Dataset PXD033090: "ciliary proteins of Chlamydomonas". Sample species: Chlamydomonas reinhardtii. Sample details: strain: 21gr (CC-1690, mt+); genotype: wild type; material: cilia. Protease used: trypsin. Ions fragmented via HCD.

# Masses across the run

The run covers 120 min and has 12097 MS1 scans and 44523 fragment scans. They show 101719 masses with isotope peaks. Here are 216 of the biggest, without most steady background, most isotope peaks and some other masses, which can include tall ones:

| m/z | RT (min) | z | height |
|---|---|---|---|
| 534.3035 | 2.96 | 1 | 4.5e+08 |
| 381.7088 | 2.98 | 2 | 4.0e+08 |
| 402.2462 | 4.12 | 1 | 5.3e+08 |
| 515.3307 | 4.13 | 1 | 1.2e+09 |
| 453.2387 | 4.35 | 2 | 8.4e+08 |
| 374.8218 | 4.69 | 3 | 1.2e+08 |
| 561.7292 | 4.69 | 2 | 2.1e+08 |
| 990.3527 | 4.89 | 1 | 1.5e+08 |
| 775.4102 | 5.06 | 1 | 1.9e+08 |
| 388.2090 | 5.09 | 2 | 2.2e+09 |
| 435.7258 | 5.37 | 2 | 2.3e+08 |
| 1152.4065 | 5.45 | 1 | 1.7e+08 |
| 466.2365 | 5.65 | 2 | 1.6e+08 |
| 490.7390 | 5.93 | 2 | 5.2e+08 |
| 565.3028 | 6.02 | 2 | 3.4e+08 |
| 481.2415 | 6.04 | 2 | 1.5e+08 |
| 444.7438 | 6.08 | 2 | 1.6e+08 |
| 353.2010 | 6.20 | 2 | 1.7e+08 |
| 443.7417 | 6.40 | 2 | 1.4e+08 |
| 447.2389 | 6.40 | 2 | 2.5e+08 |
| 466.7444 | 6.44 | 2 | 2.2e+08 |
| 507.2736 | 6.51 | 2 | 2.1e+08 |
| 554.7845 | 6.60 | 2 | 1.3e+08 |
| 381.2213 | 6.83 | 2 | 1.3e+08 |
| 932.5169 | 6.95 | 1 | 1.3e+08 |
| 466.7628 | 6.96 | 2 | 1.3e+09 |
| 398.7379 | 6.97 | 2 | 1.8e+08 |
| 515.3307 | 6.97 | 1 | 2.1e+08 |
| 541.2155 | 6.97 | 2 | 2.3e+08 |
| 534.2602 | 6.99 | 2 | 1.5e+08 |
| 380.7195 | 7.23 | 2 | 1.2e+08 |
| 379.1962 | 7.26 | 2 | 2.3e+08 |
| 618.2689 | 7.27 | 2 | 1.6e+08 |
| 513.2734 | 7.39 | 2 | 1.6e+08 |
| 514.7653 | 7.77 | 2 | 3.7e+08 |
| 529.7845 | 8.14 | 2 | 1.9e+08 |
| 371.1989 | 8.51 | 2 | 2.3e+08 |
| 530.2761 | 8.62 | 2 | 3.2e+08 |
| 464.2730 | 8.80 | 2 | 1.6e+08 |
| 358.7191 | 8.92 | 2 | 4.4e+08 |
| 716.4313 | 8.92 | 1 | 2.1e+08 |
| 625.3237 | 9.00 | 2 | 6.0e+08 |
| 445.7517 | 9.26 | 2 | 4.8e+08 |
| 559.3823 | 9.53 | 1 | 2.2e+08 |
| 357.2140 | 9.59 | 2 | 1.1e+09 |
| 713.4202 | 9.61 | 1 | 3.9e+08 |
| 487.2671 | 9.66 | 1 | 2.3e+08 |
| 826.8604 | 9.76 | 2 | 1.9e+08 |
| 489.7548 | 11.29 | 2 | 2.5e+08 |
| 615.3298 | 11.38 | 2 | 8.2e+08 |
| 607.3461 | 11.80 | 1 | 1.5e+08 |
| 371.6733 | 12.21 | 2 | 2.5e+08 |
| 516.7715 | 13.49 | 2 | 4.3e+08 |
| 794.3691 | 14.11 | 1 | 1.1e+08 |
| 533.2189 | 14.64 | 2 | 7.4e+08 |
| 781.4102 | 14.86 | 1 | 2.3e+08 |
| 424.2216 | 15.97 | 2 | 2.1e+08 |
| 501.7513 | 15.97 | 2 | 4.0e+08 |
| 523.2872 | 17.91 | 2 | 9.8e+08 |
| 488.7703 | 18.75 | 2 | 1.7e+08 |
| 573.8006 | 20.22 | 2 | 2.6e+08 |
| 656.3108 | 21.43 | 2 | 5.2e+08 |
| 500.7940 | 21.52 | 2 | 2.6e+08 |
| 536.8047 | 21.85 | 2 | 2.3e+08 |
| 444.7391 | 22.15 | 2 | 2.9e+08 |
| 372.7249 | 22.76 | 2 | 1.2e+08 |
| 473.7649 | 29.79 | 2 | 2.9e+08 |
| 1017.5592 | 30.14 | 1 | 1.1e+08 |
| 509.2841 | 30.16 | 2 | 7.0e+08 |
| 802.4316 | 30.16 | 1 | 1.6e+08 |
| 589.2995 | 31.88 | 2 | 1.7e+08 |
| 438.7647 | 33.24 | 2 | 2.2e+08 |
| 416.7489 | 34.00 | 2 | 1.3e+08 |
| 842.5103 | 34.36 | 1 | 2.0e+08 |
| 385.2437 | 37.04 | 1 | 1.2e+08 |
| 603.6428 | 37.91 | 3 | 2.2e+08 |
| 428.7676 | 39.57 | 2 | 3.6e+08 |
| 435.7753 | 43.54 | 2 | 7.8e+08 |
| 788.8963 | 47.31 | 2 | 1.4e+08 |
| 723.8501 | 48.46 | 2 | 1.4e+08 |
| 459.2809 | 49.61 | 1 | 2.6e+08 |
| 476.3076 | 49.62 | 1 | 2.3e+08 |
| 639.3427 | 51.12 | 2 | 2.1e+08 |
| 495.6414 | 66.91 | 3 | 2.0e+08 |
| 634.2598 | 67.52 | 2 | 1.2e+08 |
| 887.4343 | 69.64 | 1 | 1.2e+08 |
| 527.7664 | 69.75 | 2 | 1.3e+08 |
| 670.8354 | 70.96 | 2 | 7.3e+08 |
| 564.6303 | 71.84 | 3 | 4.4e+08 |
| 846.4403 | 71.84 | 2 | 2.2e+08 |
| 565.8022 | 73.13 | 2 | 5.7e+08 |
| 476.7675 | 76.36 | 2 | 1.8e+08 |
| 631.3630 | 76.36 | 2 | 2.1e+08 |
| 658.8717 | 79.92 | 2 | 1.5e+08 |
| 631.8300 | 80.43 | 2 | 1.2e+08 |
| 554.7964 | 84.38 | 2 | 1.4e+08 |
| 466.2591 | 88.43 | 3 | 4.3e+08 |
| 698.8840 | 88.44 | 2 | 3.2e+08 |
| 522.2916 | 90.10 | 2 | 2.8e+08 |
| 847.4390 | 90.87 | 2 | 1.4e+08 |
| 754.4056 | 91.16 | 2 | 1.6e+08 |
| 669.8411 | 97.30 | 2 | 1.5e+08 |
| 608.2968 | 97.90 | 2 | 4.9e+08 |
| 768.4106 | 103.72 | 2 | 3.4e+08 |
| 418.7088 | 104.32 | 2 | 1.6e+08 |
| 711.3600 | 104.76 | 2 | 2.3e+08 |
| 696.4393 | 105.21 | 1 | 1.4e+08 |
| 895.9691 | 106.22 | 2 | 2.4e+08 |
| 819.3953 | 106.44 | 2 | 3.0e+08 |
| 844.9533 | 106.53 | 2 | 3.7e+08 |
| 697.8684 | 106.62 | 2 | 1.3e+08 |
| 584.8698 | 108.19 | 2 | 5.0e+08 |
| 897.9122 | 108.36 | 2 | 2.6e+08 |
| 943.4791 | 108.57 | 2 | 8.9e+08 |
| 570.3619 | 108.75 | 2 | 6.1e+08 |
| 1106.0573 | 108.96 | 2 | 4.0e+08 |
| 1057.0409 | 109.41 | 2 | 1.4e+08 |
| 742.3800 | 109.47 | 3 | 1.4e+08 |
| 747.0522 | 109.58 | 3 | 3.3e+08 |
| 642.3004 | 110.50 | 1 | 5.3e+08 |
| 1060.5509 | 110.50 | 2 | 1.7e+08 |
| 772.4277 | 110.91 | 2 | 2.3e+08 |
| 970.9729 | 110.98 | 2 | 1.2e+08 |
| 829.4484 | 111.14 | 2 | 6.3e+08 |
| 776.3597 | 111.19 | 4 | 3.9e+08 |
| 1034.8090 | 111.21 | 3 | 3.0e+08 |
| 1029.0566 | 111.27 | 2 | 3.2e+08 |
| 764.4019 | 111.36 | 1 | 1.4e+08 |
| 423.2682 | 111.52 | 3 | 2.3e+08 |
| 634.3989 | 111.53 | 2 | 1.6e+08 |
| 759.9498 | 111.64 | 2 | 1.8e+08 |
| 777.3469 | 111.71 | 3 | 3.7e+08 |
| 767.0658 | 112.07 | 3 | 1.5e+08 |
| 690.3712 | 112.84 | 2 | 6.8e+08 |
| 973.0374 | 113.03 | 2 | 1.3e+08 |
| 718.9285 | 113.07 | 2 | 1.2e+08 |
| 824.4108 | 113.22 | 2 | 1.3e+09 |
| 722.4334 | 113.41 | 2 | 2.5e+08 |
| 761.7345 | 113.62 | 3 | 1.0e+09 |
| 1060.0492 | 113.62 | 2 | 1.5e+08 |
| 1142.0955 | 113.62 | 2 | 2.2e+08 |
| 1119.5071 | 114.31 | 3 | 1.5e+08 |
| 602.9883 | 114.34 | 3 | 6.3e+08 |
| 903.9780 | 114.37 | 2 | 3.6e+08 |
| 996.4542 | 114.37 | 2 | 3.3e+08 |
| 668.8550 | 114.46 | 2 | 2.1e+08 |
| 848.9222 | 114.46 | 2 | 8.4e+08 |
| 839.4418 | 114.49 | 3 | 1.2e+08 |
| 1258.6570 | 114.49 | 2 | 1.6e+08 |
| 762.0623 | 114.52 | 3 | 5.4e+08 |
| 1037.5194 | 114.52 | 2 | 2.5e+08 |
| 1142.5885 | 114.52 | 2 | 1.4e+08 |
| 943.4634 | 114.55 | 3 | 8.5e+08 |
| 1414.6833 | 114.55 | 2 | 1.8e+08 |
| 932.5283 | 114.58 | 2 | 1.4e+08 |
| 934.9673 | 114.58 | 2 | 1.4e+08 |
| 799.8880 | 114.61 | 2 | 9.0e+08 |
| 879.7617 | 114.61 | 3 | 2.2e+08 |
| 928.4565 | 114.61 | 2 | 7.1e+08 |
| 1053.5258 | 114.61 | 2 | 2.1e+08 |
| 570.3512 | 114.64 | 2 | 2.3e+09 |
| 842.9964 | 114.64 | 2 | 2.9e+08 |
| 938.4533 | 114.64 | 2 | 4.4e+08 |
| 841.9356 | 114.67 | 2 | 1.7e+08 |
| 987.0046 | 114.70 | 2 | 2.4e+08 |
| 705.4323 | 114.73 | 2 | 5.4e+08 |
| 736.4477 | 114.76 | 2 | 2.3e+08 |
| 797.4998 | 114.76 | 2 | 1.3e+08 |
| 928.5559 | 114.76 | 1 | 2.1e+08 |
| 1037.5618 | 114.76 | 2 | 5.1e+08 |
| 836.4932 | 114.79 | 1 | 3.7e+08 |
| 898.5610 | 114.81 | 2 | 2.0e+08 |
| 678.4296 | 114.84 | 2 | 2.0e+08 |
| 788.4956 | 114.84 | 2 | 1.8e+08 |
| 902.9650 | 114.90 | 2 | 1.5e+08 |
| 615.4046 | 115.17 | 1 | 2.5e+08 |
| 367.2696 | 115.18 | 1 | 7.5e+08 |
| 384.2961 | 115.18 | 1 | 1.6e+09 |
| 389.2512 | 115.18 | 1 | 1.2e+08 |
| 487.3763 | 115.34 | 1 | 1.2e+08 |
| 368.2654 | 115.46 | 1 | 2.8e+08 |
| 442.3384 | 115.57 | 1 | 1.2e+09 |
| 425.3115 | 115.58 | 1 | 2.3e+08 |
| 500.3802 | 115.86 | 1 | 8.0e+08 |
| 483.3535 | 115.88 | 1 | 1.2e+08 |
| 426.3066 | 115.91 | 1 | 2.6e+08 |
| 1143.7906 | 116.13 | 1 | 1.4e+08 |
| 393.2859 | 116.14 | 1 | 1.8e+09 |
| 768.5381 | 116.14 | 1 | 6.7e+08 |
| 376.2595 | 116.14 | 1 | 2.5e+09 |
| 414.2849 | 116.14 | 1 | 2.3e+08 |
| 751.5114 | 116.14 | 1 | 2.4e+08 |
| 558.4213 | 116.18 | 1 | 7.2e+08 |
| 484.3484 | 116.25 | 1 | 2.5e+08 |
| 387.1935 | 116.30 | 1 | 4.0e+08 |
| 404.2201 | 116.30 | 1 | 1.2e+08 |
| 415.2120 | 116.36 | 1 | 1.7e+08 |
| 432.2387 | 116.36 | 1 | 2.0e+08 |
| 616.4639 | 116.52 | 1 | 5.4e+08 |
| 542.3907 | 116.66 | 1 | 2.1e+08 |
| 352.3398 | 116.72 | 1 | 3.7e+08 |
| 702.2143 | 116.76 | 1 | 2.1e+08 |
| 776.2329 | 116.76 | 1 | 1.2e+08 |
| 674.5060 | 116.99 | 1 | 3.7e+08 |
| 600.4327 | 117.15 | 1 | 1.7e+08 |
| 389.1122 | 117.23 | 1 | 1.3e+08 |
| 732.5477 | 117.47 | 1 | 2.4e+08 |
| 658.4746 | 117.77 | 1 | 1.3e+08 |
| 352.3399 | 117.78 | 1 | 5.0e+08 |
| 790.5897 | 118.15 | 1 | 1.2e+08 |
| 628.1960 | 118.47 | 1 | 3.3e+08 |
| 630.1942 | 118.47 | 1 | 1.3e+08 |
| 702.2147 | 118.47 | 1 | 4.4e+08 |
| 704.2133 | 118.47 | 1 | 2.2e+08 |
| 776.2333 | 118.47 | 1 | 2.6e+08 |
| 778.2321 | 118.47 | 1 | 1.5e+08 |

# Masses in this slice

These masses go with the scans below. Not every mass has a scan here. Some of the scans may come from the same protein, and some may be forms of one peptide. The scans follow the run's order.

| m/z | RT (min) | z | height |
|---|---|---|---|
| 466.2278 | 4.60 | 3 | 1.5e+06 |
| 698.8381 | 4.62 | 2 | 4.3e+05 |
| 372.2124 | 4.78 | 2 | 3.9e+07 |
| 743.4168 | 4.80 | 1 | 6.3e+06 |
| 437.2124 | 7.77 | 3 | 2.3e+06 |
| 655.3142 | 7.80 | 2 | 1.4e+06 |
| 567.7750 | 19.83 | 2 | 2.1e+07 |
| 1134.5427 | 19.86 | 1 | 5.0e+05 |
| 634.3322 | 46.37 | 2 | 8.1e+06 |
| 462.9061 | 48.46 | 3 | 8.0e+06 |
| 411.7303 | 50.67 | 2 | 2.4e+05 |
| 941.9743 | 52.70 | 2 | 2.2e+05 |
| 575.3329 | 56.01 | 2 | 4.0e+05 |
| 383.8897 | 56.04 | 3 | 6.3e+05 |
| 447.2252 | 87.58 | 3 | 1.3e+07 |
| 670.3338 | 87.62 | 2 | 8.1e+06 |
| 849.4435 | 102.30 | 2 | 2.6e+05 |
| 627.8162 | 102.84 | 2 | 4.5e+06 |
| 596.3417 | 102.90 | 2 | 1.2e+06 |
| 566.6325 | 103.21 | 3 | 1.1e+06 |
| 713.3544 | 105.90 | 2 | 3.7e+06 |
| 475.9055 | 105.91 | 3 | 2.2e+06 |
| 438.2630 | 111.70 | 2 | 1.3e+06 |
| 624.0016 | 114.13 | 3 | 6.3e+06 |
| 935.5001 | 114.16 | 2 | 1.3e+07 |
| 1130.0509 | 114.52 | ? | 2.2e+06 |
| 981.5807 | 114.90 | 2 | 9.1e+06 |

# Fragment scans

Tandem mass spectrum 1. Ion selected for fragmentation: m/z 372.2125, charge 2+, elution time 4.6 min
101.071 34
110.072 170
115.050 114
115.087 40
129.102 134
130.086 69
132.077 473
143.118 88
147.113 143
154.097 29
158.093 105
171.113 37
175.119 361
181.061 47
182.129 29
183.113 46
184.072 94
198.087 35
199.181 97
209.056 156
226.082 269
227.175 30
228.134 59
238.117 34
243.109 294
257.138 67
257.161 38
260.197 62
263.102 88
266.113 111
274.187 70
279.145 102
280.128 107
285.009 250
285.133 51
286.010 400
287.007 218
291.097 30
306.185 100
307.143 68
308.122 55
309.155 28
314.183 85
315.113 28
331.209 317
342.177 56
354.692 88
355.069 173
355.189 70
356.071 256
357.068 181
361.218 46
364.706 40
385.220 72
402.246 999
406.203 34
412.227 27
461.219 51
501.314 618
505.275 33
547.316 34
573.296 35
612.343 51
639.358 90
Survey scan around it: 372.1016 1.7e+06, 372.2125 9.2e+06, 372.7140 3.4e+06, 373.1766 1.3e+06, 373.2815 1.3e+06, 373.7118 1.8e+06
Peptide call: NQVAGVR, probability 0.99
Fragment assignments:
| m/z | ion |
|---|---|
| 402.246 | y4 |
| 501.314 | y5 |
| 175.119 | y1 |
| 331.209 | y3 |
| 243.109 | b2 |
| 226.082 | b2-NH3 |
| 158.093 | y1-NH3 |
| 143.118 | internal VA-CO |
| 314.183 | a3 |
| 385.220 | y4-NH3 |
| 274.187 | y2 |
| 228.134 | internal QV |
| 342.177 | b3 |
| 612.343 | y6-NH3 |
| 257.161 | y2-NH3 |
| 171.113 | internal VA |
| 101.071 | imm(Q) |

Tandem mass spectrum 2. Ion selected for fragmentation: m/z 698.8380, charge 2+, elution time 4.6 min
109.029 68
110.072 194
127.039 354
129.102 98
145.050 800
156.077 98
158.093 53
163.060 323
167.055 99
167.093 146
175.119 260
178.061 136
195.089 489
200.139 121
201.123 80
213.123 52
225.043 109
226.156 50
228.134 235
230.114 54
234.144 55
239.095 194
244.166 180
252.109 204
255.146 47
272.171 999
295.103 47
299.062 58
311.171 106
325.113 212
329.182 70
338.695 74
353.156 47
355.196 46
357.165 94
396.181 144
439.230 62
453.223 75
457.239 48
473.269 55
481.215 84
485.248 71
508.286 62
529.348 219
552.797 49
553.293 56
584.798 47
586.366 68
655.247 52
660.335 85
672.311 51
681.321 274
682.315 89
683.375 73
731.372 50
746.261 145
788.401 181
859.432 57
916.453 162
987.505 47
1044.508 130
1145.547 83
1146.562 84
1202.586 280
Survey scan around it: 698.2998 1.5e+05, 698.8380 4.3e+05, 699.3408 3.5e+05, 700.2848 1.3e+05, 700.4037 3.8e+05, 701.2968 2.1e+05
Peptide call: GHGTGAGAGAGAGGGSVR, probability 0.99
Fragment assignments:
| m/z | ion |
|---|---|
| 195.089 | b2 |
| 1202.586 | y16 |
| 175.119 | y1 |
| 252.109 | b3 |
| 110.072 | imm(H) |
| 788.401 | y10 |
| 916.453 | y12 |
| 167.093 | a2 |
| 1044.508 | y14 |
| 660.335 | y8 |
| 481.215 | b6 |
| 1145.547 | y15 |
| 453.223 | a6 |
| 485.248 | y13-H2O^2+ |
| 859.432 | y11 |
| 230.114 | internal TGA |
| 158.093 | y1-NH3 |
| 731.372 | y9 |
| 987.505 | y13 |
| 353.156 | b4 |

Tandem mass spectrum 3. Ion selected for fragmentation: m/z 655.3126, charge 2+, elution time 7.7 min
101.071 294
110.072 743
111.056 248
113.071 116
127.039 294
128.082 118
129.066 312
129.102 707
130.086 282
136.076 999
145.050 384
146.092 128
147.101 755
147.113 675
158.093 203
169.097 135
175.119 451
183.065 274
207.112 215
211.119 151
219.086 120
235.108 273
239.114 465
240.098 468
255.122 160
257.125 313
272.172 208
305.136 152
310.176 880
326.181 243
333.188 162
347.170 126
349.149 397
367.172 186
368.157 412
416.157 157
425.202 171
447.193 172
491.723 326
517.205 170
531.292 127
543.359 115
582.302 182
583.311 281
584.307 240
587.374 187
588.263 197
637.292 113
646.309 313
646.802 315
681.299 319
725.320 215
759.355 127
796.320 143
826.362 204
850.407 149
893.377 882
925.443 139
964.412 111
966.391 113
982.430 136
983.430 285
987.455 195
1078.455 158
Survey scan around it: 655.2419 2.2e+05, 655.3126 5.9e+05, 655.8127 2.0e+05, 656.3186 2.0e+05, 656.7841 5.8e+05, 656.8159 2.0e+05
Peptide call: QQQVTHYDYK, probability 0.99
Fragment assignments:
| m/z | ion |
|---|---|
| 136.076 | imm(Y) |
| 310.176 | y2 |
| 110.072 | imm(H) |
| 129.102 | y1-H2O |
| 147.113 | y1 |
| 240.098 | b2-NH3 |
| 239.114 | b2-H2O |
| 368.157 | b3-NH3 |
| 491.723 | b8-H2O^2+ |
| 646.802 | precursor-NH3^2+ |
| 646.309 | precursor-H2O^2+ |
| 257.125 | b2 |
| 101.071 | a1 |
| 983.430 | b8-NH3 |
| 130.086 | y1-NH3 |
| 725.320 | y5 |
| 826.362 | y6 |
| 588.263 | y4 |
| 367.172 | b3-H2O |
| 425.202 | y3 |
| 517.205 | internal THYD |
| 416.157 | internal HYD |
| 925.443 | y7 |
| 982.430 | b8-H2O |

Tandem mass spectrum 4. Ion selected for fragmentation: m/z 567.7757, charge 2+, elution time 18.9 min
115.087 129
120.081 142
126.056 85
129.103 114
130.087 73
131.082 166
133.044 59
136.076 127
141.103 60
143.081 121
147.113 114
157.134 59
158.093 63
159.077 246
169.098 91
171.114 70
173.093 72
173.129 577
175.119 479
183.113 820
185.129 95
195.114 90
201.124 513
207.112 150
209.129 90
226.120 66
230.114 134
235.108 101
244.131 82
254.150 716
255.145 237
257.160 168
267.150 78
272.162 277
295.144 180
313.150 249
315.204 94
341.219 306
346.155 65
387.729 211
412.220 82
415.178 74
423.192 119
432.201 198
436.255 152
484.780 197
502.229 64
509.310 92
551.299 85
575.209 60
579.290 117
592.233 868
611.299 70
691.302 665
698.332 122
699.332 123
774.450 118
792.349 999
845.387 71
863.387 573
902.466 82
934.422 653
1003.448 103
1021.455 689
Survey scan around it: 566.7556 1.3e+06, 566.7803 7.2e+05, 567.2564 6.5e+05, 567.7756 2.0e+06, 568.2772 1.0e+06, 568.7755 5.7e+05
Peptide call: ISAATVC[+57.0215]C[+57.0215]PR, probability 0.99
Fragment assignments:
| m/z | ion |
|---|---|
| 792.349 | y6 |
| 592.233 | y4 |
| 183.113 | b2-H2O |
| 254.150 | b3-H2O |
| 1021.455 | y9 |
| 691.302 | y5 |
| 934.422 | y8 |
| 173.129 | a2 |
| 201.124 | b2 |
| 175.119 | y1 |
| 272.162 | b3 |
| 159.077 | internal SA |
| 255.145 | y2-NH3 |
| 432.201 | y3 |
| 131.082 | internal SA-CO |
| 230.114 | internal SAA |
| 115.087 | internal AA-CO |
| 143.081 | internal AA |
| 423.192 | y7-H2O^2+ |
| 1003.448 | y9-H2O |
| 244.131 | internal AAT |
| 415.178 | y3-NH3 |
| 173.093 | internal AT |
| 226.120 | internal AAT-H2O |
| 346.155 | y5^2+ |
| 502.229 | y9-H2O^2+ |
| 158.093 | y1-NH3 |
| 575.209 | y4-NH3 |
| 133.044 | imm(C(cam)) |

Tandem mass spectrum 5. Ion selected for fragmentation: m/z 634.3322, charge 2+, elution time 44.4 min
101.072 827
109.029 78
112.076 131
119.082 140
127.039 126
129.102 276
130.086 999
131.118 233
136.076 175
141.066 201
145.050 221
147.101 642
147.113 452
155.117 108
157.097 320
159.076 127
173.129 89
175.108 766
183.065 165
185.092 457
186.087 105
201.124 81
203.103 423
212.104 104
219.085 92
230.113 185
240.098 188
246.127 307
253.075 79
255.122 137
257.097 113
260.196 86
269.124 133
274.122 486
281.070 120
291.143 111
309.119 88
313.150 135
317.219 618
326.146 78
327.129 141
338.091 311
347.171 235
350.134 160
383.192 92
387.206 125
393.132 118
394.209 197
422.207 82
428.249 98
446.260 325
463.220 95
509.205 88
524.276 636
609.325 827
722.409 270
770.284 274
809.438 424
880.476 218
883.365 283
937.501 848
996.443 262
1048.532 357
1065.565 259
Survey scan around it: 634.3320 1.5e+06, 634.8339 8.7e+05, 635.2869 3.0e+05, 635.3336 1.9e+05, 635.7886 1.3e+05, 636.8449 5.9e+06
Peptide call: TTQGASIYEGLK, probability 0.99
Fragment assignments:
| m/z | ion |
|---|---|
| 130.086 | y1-NH3 |
| 937.501 | y9 |
| 101.072 | imm(Q) |
| 609.325 | y5 |
| 175.108 | a2 |
| 524.276 | y10-H2O^2+ |
| 317.219 | y3 |
| 185.092 | b2-H2O |
| 147.113 | y1 |
| 809.438 | y7 |
| 203.103 | b2 |
| 1048.532 | y10-NH3 |
| 446.260 | y4 |
| 129.102 | y1-H2O |
| 722.409 | y6 |
| 1065.565 | y10 |
| 880.476 | y8 |
| 141.066 | internal AS-H2O |
| 230.113 | internal TQ |
| 136.076 | imm(Y) |
| 350.134 | internal YEG |
| 313.150 | b3-H2O |
| 159.076 | internal AS |
| 186.087 | internal QG |
| 212.104 | internal TQ-H2O |
| 428.249 | y4-H2O |
| 463.220 | internal IYEG |
| 173.129 | internal SI-CO |
| 260.196 | y2 |
| 201.124 | internal SI |

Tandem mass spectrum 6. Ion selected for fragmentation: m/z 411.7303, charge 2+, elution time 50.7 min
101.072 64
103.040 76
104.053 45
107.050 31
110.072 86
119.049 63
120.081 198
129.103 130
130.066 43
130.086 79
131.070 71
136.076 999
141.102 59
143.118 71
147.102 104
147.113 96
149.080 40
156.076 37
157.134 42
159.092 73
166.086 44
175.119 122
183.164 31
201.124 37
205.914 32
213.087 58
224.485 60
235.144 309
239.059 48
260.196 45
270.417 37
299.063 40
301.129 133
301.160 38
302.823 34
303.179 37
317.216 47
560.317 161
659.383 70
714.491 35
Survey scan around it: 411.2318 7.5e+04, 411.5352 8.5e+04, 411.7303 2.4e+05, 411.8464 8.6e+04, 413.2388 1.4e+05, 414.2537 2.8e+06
Peptide call: YVGWGIK, probability 0.98
Fragment assignments:
| m/z | ion |
|---|---|
| 136.076 | imm(Y) |
| 235.144 | a2 |
| 560.317 | y5 |
| 301.129 | internal GWG |
| 129.103 | y1-H2O |
| 147.113 | y1 |
| 130.086 | y1-NH3 |
| 159.092 | imm(W) |
| 659.383 | y6 |
| 317.216 | y3 |
| 260.196 | y2 |

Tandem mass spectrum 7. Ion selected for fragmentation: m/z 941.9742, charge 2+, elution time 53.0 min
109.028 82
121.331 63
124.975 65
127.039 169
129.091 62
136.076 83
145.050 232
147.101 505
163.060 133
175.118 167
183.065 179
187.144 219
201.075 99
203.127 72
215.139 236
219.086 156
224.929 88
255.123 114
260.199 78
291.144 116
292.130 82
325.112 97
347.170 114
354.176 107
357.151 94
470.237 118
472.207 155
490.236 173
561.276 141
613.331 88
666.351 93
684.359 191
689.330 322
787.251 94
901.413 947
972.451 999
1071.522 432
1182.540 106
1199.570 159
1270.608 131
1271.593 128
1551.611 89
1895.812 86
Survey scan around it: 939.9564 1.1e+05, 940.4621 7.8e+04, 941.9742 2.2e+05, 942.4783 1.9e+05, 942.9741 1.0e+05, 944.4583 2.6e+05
Peptide call: TLLGNNAQVAPDQAGGGSGR, probability 0.99
Fragment assignments:
| m/z | ion |
|---|---|
| 972.451 | y11 |
| 901.413 | y10 |
| 1071.522 | y12 |
| 689.330 | y8 |
| 215.139 | b2 |
| 187.144 | a2 |
| 684.359 | b7 |
| 490.236 | y6 |
| 175.118 | y1 |
| 1199.570 | y13 |
| 561.276 | y7 |
| 1270.608 | y14 |
| 1182.540 | y13-NH3 |
| 357.151 | internal GNNA |
| 666.351 | b7-H2O |
| 613.331 | b6 |

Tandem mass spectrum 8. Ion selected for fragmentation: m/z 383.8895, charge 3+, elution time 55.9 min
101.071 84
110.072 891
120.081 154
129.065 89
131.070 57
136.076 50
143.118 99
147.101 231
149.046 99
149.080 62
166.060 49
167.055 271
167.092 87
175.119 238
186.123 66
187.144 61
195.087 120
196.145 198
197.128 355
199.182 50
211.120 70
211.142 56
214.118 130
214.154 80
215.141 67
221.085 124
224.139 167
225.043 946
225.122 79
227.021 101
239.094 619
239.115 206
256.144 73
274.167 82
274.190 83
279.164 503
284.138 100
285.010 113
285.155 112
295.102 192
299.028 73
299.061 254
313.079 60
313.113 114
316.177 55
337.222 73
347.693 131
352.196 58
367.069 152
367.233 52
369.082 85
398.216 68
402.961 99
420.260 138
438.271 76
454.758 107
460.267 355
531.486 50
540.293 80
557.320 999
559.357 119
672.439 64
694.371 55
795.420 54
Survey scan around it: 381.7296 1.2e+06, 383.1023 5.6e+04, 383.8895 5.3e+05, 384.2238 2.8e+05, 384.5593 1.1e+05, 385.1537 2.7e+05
Peptide call: QLLTHPWVR, probability 0.99
Fragment assignments:
| m/z | ion |
|---|---|
| 557.320 | y4 |
| 110.072 | imm(H) |
| 279.164 | y4^2+ |
| 460.267 | y3 |
| 175.119 | y1 |
| 224.139 | b2-H2O |
| 347.693 | y5^2+ |
| 454.758 | y7^2+ |
| 101.071 | a1 |
| 274.190 | y2 |
| 540.293 | y4-NH3 |
| 214.154 | a2 |
| 225.122 | b2-NH3 |
| 438.271 | b4-H2O |
| 337.222 | b3-H2O |
| 398.216 | y6^2+ |
| 352.196 | internal LTH |
| 694.371 | y5 |
| 795.420 | y6 |

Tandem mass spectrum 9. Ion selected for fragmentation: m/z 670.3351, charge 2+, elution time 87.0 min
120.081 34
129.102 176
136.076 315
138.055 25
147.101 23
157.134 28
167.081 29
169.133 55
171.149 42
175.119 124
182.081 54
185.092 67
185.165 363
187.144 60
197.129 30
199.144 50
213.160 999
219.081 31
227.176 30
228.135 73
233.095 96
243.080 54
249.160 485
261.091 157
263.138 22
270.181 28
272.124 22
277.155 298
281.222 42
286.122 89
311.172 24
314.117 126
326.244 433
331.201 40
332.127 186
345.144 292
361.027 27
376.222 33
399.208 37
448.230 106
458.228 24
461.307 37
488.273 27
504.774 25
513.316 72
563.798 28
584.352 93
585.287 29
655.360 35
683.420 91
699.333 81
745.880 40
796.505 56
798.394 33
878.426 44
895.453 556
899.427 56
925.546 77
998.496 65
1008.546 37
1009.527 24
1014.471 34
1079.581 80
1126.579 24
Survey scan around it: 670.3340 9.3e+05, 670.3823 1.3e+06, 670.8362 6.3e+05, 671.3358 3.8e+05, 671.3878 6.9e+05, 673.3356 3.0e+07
Peptide call: EMALPVNWSHR, probability 0.99
Fragment assignments:
| m/z | ion |
|---|---|
| 895.453 | y7 |
| 332.127 | b3 |
| 261.091 | b2 |
| 314.117 | b3-H2O |
| 175.119 | y1 |
| 448.230 | y7^2+ |
| 233.095 | a2 |
| 699.333 | y5 |
| 1079.581 | y9 |
| 243.080 | b2-H2O |
| 878.426 | y7-NH3 |
| 399.208 | y3 |
| 1008.546 | y8 |
| 798.394 | y6 |
| 585.287 | y4 |
| 504.774 | y8^2+ |
| 311.172 | internal PVN |

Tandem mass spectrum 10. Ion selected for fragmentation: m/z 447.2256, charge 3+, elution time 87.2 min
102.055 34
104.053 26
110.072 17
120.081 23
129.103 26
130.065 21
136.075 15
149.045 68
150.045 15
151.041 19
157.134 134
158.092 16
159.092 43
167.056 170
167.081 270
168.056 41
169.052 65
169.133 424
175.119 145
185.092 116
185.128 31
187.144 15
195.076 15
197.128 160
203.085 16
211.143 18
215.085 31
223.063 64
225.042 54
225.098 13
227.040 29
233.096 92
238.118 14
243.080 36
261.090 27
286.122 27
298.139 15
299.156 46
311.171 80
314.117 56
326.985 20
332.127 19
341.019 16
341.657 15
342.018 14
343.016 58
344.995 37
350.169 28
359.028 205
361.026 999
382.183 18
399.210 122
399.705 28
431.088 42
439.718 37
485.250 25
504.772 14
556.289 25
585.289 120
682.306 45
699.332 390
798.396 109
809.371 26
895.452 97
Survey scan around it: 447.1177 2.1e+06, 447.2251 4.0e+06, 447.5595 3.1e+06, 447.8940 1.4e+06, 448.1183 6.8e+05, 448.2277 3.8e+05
The same neutral mass as scan 9, at another charge and at about the same time. Shared peaks include that scan's b3, y1, y3, y4, y5, y6, y7 and y8^2+.
Peptide call: EMALPVNWSHR, probability 0.99
Fragment assignments:
| m/z | ion |
|---|---|
| 699.332 | y5 |
| 175.119 | y1 |
| 399.210 | y3 |
| 585.289 | y4 |
| 798.396 | y6 |
| 895.452 | y7 |
| 233.096 | a2 |
| 311.171 | internal PVN |
| 314.117 | b3-H2O |
| 682.306 | y5-NH3 |
| 159.092 | imm(W) |
| 439.718 | y7-NH3^2+ |
| 243.080 | b2-H2O |
| 102.055 | a1 |
| 399.705 | y6^2+ |
| 350.169 | y5^2+ |
| 261.090 | b2 |
| 104.053 | imm(M) |
| 332.127 | b3 |
| 382.183 | y3-NH3 |
| 110.072 | imm(H) |
| 158.092 | y1-NH3 |
| 341.657 | y5-NH3^2+ |
| 504.772 | y8^2+ |

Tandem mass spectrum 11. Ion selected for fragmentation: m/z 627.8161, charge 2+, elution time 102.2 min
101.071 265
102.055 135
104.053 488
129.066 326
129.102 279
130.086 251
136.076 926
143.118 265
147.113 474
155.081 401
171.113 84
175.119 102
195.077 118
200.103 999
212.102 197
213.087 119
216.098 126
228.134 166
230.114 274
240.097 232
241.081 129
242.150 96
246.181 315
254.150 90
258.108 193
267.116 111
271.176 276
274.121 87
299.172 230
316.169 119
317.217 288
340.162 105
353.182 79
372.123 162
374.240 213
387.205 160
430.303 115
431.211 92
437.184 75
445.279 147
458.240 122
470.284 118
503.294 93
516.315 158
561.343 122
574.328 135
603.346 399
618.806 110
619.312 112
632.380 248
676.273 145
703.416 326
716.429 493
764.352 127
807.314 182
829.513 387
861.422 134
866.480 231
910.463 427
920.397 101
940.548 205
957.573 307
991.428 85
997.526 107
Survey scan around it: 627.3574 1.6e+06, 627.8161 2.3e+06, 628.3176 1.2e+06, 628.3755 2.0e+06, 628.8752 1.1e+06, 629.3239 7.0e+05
Peptide call: QEMYAAMLAVK, probability 0.99
Fragment assignments:
| m/z | ion |
|---|---|
| 136.076 | imm(Y) |
| 104.053 | imm(M) |
| 147.113 | y1 |
| 703.416 | y7 |
| 246.181 | y2 |
| 317.217 | y3 |
| 129.102 | y1-H2O |
| 230.114 | a2 |
| 101.071 | a1 |
| 143.118 | internal AV-CO |
| 130.086 | y1-NH3 |
| 632.380 | y6 |
| 240.097 | b2-H2O |
| 866.480 | y8 |
| 258.108 | b2 |
| 807.314 | b7-H2O |
| 372.123 | b3-NH3 |
| 387.205 | internal AAML |
| 676.273 | b6-H2O |
| 102.055 | imm(E) |
| 241.081 | b2-NH3 |
| 561.343 | y5 |
| 316.169 | internal AML |
| 430.303 | y4 |
| 619.312 | precursor-H2O^2+ isotope |
| 618.806 | precursor-H2O^2+ |
| 997.526 | y9 |
| 920.397 | b8-H2O |
| 274.121 | internal AAM |
| 991.428 | b9-H2O |
| 171.113 | internal AV |
| 437.184 | internal MYAA |

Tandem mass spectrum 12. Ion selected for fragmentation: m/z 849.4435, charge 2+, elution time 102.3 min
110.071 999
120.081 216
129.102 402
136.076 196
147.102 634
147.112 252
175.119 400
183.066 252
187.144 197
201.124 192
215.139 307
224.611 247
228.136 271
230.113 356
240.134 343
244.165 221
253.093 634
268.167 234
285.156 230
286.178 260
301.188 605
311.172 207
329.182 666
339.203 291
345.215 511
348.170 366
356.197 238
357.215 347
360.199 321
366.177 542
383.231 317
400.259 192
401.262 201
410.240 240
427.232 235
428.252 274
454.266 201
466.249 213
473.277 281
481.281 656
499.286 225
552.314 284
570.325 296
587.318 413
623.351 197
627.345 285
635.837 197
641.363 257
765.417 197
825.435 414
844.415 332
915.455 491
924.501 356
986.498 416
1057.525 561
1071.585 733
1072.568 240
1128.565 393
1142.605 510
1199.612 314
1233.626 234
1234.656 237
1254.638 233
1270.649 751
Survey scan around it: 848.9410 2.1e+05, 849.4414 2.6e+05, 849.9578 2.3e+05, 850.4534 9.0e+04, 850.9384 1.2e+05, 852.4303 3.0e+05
Peptide call: TLAAAAAAAAAAADGGGAPTK, probability 0.99
Fragment assignments:
| m/z | ion |
|---|---|
| 1270.649 | y16 |
| 481.281 | b6-H2O |
| 1057.525 | y13 |
| 345.215 | y3 |
| 915.455 | y11 |
| 986.498 | y12 |
| 587.318 | y7 |
| 129.102 | y1-H2O |
| 1128.565 | y14 |
| 357.215 | b4 |
| 844.415 | y10 |
| 1199.612 | y15 |
| 215.139 | b2 |
| 570.325 | b7 |
| 339.203 | b4-H2O |
| 552.314 | b7-H2O |
| 473.277 | y5 |
| 428.252 | b5 |
| 286.178 | b3 |
| 641.363 | b8 |
| 147.112 | y1 |
| 410.240 | b5-H2O |
| 268.167 | b3-H2O |
| 285.156 | internal AAAA |
| 499.286 | b6 |
| 623.351 | b8-H2O |
| 187.144 | a2 |
| 765.417 | b10-H2O |
| 400.259 | a5 |

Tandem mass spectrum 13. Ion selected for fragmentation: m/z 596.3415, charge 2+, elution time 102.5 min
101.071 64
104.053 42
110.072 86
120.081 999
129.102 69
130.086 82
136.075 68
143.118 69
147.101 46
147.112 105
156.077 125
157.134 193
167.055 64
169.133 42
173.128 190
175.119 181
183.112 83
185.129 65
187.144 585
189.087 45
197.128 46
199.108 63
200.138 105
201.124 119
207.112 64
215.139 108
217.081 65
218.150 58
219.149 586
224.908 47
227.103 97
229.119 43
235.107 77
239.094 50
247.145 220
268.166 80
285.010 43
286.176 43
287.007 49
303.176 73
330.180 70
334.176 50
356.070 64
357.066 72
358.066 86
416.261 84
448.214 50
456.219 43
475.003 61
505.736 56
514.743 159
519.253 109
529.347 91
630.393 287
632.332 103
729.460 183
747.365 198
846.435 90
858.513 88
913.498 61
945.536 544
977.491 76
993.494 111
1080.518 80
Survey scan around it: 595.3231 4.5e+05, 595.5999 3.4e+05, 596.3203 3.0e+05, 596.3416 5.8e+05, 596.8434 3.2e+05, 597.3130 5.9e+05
Peptide call: VFSEVTLLQR, probability 0.99
Fragment assignments:
| m/z | ion |
|---|---|
| 120.081 | imm(F) |
| 219.149 | a2 |
| 187.144 | internal TL-CO |
| 945.536 | y8 |
| 630.393 | y5 |
| 247.145 | b2 |
| 729.460 | y6 |
| 175.119 | y1 |
| 215.139 | internal TL |
| 529.347 | y4 |
| 858.513 | y7 |
| 416.261 | y3 |
| 235.107 | internal FS |
| 303.176 | y2 |
| 217.081 | internal SE |
| 101.071 | imm(Q) |
| 207.112 | internal FS-CO |
| 334.176 | b3 |
| 197.128 | internal TL-H2O |
| 189.087 | internal SE-CO |
| 229.119 | internal EV |
Looks chimeric with: LSFVDLAGSER [z=2] - b2 201.124, y4 448.214, y5 519.253, y6 632.332, y7 747.365, y8 846.435, y9 993.494

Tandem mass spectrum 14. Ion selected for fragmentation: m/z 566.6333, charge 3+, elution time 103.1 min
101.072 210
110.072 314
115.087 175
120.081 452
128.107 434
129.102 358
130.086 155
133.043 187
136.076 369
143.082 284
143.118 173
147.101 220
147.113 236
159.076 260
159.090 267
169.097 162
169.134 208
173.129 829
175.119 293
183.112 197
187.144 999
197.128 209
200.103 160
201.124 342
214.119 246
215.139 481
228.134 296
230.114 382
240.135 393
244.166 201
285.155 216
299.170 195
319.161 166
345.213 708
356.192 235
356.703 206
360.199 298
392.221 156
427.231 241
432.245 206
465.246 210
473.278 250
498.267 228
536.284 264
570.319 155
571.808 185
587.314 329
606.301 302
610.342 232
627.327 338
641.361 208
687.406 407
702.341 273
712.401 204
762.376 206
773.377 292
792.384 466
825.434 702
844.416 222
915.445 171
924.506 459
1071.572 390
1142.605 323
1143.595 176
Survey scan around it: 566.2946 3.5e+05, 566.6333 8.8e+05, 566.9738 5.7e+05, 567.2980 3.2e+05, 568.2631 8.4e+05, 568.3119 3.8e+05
The same neutral mass as scan 12, in a different charge state. Recurring here: that scan's b2, b7, b8, y1, y3, y7, y10 and y11.
Peptide call: TLAAAAAAAAAAADGGGAPTK, probability 0.99
Fragment assignments:
| m/z | ion |
|---|---|
| 187.144 | a2 |
| 345.213 | y3 |
| 215.139 | b2 |
| 129.102 | y1-H2O |
| 587.314 | y7 |
| 228.134 | y5-H2O^2+ |
| 773.377 | y9 |
| 702.341 | y8 |
| 214.119 | internal AAA |
| 147.113 | y1 |
| 844.416 | y10 |
| 285.155 | y7-H2O^2+ |
| 197.128 | b2-H2O |
| 641.361 | b8 |
| 712.401 | b9 |
| 915.445 | y11 |
| 570.319 | b7 |
| 130.086 | y1-NH3 |

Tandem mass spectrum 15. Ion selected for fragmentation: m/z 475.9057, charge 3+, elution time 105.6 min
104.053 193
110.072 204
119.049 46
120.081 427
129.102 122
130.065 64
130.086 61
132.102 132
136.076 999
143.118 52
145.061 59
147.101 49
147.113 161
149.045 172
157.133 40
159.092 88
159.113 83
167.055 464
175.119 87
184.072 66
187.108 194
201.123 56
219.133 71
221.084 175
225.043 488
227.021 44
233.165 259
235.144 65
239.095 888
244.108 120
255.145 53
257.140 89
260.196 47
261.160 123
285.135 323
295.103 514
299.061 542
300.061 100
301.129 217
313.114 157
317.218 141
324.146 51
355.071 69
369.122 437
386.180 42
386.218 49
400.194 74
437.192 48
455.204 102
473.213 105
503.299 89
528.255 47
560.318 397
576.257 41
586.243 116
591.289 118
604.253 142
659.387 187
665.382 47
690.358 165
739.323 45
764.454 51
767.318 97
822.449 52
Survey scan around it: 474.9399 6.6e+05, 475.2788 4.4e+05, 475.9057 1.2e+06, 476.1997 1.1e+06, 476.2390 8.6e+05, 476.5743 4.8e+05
Against scan 6, the neutral mass is about 603.25 Da heavier. Recurring here: that scan's y1, y2, y3, y5 and y6.
Peptide call: HFTSMYVGWGIK, probability 0.99
Fragment assignments:
| m/z | ion |
|---|---|
| 136.076 | imm(Y) |
| 120.081 | imm(F) |
| 560.318 | y5 |
| 285.135 | b2 |
| 301.129 | internal GWG |
| 110.072 | imm(H) |
| 104.053 | imm(M) |
| 659.387 | y6 |
| 147.113 | y1 |
| 604.253 | b5 |
| 317.218 | y3 |
| 129.102 | y1-H2O |
| 586.243 | b5-H2O |
| 473.213 | b4 |
| 455.204 | b4-H2O |
| 767.318 | b6 |
| 257.140 | a2 |
| 503.299 | y4 |
| 159.092 | imm(W) |
| 159.113 | y3^2+ |
| 130.086 | y1-NH3 |
| 822.449 | y7 |
| 260.196 | y2 |
| 739.323 | a6 |
| 386.180 | b3 |
| 576.257 | a5 |

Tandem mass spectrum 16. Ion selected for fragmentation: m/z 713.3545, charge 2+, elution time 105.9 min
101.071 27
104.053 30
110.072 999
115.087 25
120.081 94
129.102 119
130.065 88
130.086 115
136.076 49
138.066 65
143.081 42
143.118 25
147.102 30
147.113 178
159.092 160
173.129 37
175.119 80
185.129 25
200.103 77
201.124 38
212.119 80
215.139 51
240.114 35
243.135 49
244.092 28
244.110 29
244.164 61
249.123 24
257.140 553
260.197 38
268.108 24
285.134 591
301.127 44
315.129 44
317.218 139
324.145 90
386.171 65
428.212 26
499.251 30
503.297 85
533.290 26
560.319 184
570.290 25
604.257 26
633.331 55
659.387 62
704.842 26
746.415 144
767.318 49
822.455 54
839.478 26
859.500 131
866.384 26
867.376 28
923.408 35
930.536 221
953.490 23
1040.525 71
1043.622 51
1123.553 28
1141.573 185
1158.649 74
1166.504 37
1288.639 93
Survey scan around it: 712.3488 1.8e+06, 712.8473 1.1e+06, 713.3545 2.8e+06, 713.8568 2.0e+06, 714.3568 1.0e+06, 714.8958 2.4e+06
The same neutral mass as scan 15, at another charge and at about the same time. Recurring here: that scan's b6, y1, y2, y3, y4, y5, y6 and y7.
Peptide call: HFTSMYVGWGIK, probability 0.99
Fragment assignments:
| m/z | ion |
|---|---|
| 110.072 | imm(H) |
| 285.134 | b2 |
| 257.140 | a2 |
| 1141.573 | y10 |
| 560.319 | y5 |
| 147.113 | y1 |
| 159.092 | imm(W) |
| 317.218 | y3 |
| 129.102 | y1-H2O |
| 130.086 | y1-NH3 |
| 120.081 | imm(F) |
| 1288.639 | y11 |
| 503.297 | y4 |
| 1040.525 | y9 |
| 659.387 | y6 |
| 822.455 | y7 |
| 136.076 | imm(Y) |
| 767.318 | b6 |
| 301.127 | internal GWG |
| 260.197 | y2 |
| 1166.504 | b10 |
| 923.408 | b8 |
| 104.053 | imm(M) |
| 244.110 | internal GW |
| 1123.553 | y10-H2O |
| 604.257 | b5 |
| 704.842 | precursor-NH3^2+ |
| 866.384 | b7 |
| 249.123 | internal FT |
| 953.490 | y8 |

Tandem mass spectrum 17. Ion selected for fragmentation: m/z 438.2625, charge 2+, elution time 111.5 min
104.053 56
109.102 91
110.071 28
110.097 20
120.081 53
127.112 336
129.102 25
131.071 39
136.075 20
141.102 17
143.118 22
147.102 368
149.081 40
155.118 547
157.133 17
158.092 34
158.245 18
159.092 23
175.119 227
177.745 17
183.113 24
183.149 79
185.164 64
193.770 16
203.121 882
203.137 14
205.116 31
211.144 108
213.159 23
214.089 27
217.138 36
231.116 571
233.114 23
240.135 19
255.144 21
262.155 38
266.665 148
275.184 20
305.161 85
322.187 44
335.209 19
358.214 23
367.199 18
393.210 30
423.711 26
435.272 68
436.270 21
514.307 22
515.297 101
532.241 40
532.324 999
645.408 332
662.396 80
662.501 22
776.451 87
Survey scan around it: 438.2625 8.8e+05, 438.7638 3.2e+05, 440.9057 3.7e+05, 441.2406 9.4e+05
Peptide call: VMIPLFR, probability 0.98
Fragment assignments:
| m/z | ion |
|---|---|
| 532.324 | y4 |
| 203.121 | a2 |
| 231.116 | b2 |
| 645.408 | y5 |
| 175.119 | y1 |
| 266.665 | y4^2+ |
| 211.144 | internal IP |
| 515.297 | y4-NH3 |
| 776.451 | y6 |
| 305.161 | y2-NH3 |
| 183.149 | internal IP-CO |
| 435.272 | y3 |
| 104.053 | imm(M) |
| 120.081 | imm(F) |
| 322.187 | y2 |
| 158.092 | y1-NH3 |
| 358.214 | internal PLF |

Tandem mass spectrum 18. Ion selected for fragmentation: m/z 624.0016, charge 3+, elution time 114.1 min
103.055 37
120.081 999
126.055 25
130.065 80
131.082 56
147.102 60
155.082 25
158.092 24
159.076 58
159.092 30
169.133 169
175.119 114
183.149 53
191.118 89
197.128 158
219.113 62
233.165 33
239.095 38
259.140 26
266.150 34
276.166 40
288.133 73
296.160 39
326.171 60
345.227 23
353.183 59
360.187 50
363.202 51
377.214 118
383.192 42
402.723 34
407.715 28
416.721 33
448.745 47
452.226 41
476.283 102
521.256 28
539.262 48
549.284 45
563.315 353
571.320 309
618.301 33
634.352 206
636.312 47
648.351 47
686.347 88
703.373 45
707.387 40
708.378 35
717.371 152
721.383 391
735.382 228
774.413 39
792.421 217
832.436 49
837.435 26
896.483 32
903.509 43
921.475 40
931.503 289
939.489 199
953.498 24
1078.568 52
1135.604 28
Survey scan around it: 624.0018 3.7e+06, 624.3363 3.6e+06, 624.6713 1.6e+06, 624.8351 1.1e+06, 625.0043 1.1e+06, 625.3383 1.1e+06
Peptide call: VPPPAWSPVFASASVTTR, probability 0.99
Fragment assignments:
| m/z | ion |
|---|---|
| 120.081 | imm(F) |
| 721.383 | y7 |
| 563.315 | y5 |
| 931.503 | b9 |
| 735.382 | b7 |
| 792.421 | y8 |
| 634.352 | y6 |
| 939.489 | y9 |
| 169.133 | a2 |
| 197.128 | b2 |
| 717.371 | b7-H2O |
| 377.214 | y3 |
| 175.119 | y1 |
| 476.283 | y4 |
| 191.118 | internal FA-CO |
| 219.113 | internal FA |
| 159.076 | internal AS |
| 131.082 | internal AS-CO |
| 1078.568 | b10 |
| 363.202 | internal PPPA |
| 360.187 | y3-NH3 |
| 832.436 | b8 |
| 539.262 | internal PPAWS |
| 648.351 | b6 |
| 636.312 | internal PPPAWS |
| 703.373 | y7-H2O |
| 549.284 | internal PPPAW |
| 903.509 | a9 |
| 452.226 | internal PPAW |
| 921.475 | y9-H2O |
| 276.166 | y2 |
| 707.387 | a7 |
| 774.413 | y8-H2O |
| 266.150 | internal PPA |
| 159.092 | imm(W) |
| 1135.604 | y11 |
| 837.435 | y16^2+ |
| 259.140 | y2-NH3 |
| 158.092 | y1-NH3 |

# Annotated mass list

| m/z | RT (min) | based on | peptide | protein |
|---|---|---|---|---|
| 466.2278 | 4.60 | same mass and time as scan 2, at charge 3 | GHGTGAGAGAGAGGGSVR | Uncharacterized protein (A0A2K3DLD3) |
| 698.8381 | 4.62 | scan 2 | GHGTGAGAGAGAGGGSVR | Uncharacterized protein (A0A2K3DLD3) |
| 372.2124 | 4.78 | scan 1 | NQVAGVR | RSP6 |
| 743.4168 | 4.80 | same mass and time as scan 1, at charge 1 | NQVAGVR | RSP6 |
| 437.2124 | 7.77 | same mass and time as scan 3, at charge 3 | QQQVTHYDYK | Protein kinase domain-containing protein (A0A2K3CYC2) |
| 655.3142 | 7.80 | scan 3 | QQQVTHYDYK | Protein kinase domain-containing protein (A0A2K3CYC2) |
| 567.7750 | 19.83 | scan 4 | ISAATVC[+57.0215]C[+57.0215]PR | RSP6 |
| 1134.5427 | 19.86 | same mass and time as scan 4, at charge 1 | ISAATVC[+57.0215]C[+57.0215]PR | RSP6 |
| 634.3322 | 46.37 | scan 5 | TTQGASIYEGLK | RSP6 |
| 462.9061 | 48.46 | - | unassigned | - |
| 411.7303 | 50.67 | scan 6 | YVGWGIK | RSP6 |
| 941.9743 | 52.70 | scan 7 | TLLGNNAQVAPDQAGGGSGR | Protein kinase domain-containing protein (A0A2K3CYC2) |
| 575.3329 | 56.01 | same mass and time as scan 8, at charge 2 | QLLTHPWVR | Protein kinase domain-containing protein (A0A2K3CYC2) |
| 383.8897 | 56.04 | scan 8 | QLLTHPWVR | Protein kinase domain-containing protein (A0A2K3CYC2) |
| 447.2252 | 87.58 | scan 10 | EMALPVNWSHR | RSP6 |
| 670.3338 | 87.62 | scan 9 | EMALPVNWSHR | RSP6 |
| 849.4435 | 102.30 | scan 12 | TLAAAAAAAAAAADGGGAPTK | Protein kinase domain-containing protein (A0A2K3CYC2) |
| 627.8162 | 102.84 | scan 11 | QEMYAAMLAVK | RSP6 |
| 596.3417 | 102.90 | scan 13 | VFSEVTLLQR | Protein kinase domain-containing protein (A0A2K3CYC2) |
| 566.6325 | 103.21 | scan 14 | TLAAAAAAAAAAADGGGAPTK | Protein kinase domain-containing protein (A0A2K3CYC2) |
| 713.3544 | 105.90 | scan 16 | HFTSMYVGWGIK | RSP6 |
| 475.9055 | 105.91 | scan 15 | HFTSMYVGWGIK | RSP6 |
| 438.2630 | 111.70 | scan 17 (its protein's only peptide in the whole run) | VMIPLFR | Serine/threonine protein phosphatase 2A regulatory subunit (A8HS05) (rests on one peptide) |
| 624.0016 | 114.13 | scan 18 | VPPPAWSPVFASASVTTR | RSP6 |
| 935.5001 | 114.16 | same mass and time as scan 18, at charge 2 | VPPPAWSPVFASASVTTR | RSP6 |
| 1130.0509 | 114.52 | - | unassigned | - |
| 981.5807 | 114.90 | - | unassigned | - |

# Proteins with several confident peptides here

- Scans 1, 4, 5, 6, 9, 10, 11, 15, 16 and 18: 8 peptides of Flagellar radial spoke protein 6 (RSP6, Q01657). These scans cover residues 17-28, 127-137, 258-267, 292-302, 360-384 and 399-410 of its 459 residues.
- Scans 3, 7, 8, 12, 13 and 14: 5 peptides of Protein kinase domain-containing protein (CHLRE_14g626466v5, A0A2K3CYC2). These scans cover residues 90-99, 225-234, 301-309, 427-446 and 632-652 of its 889 residues.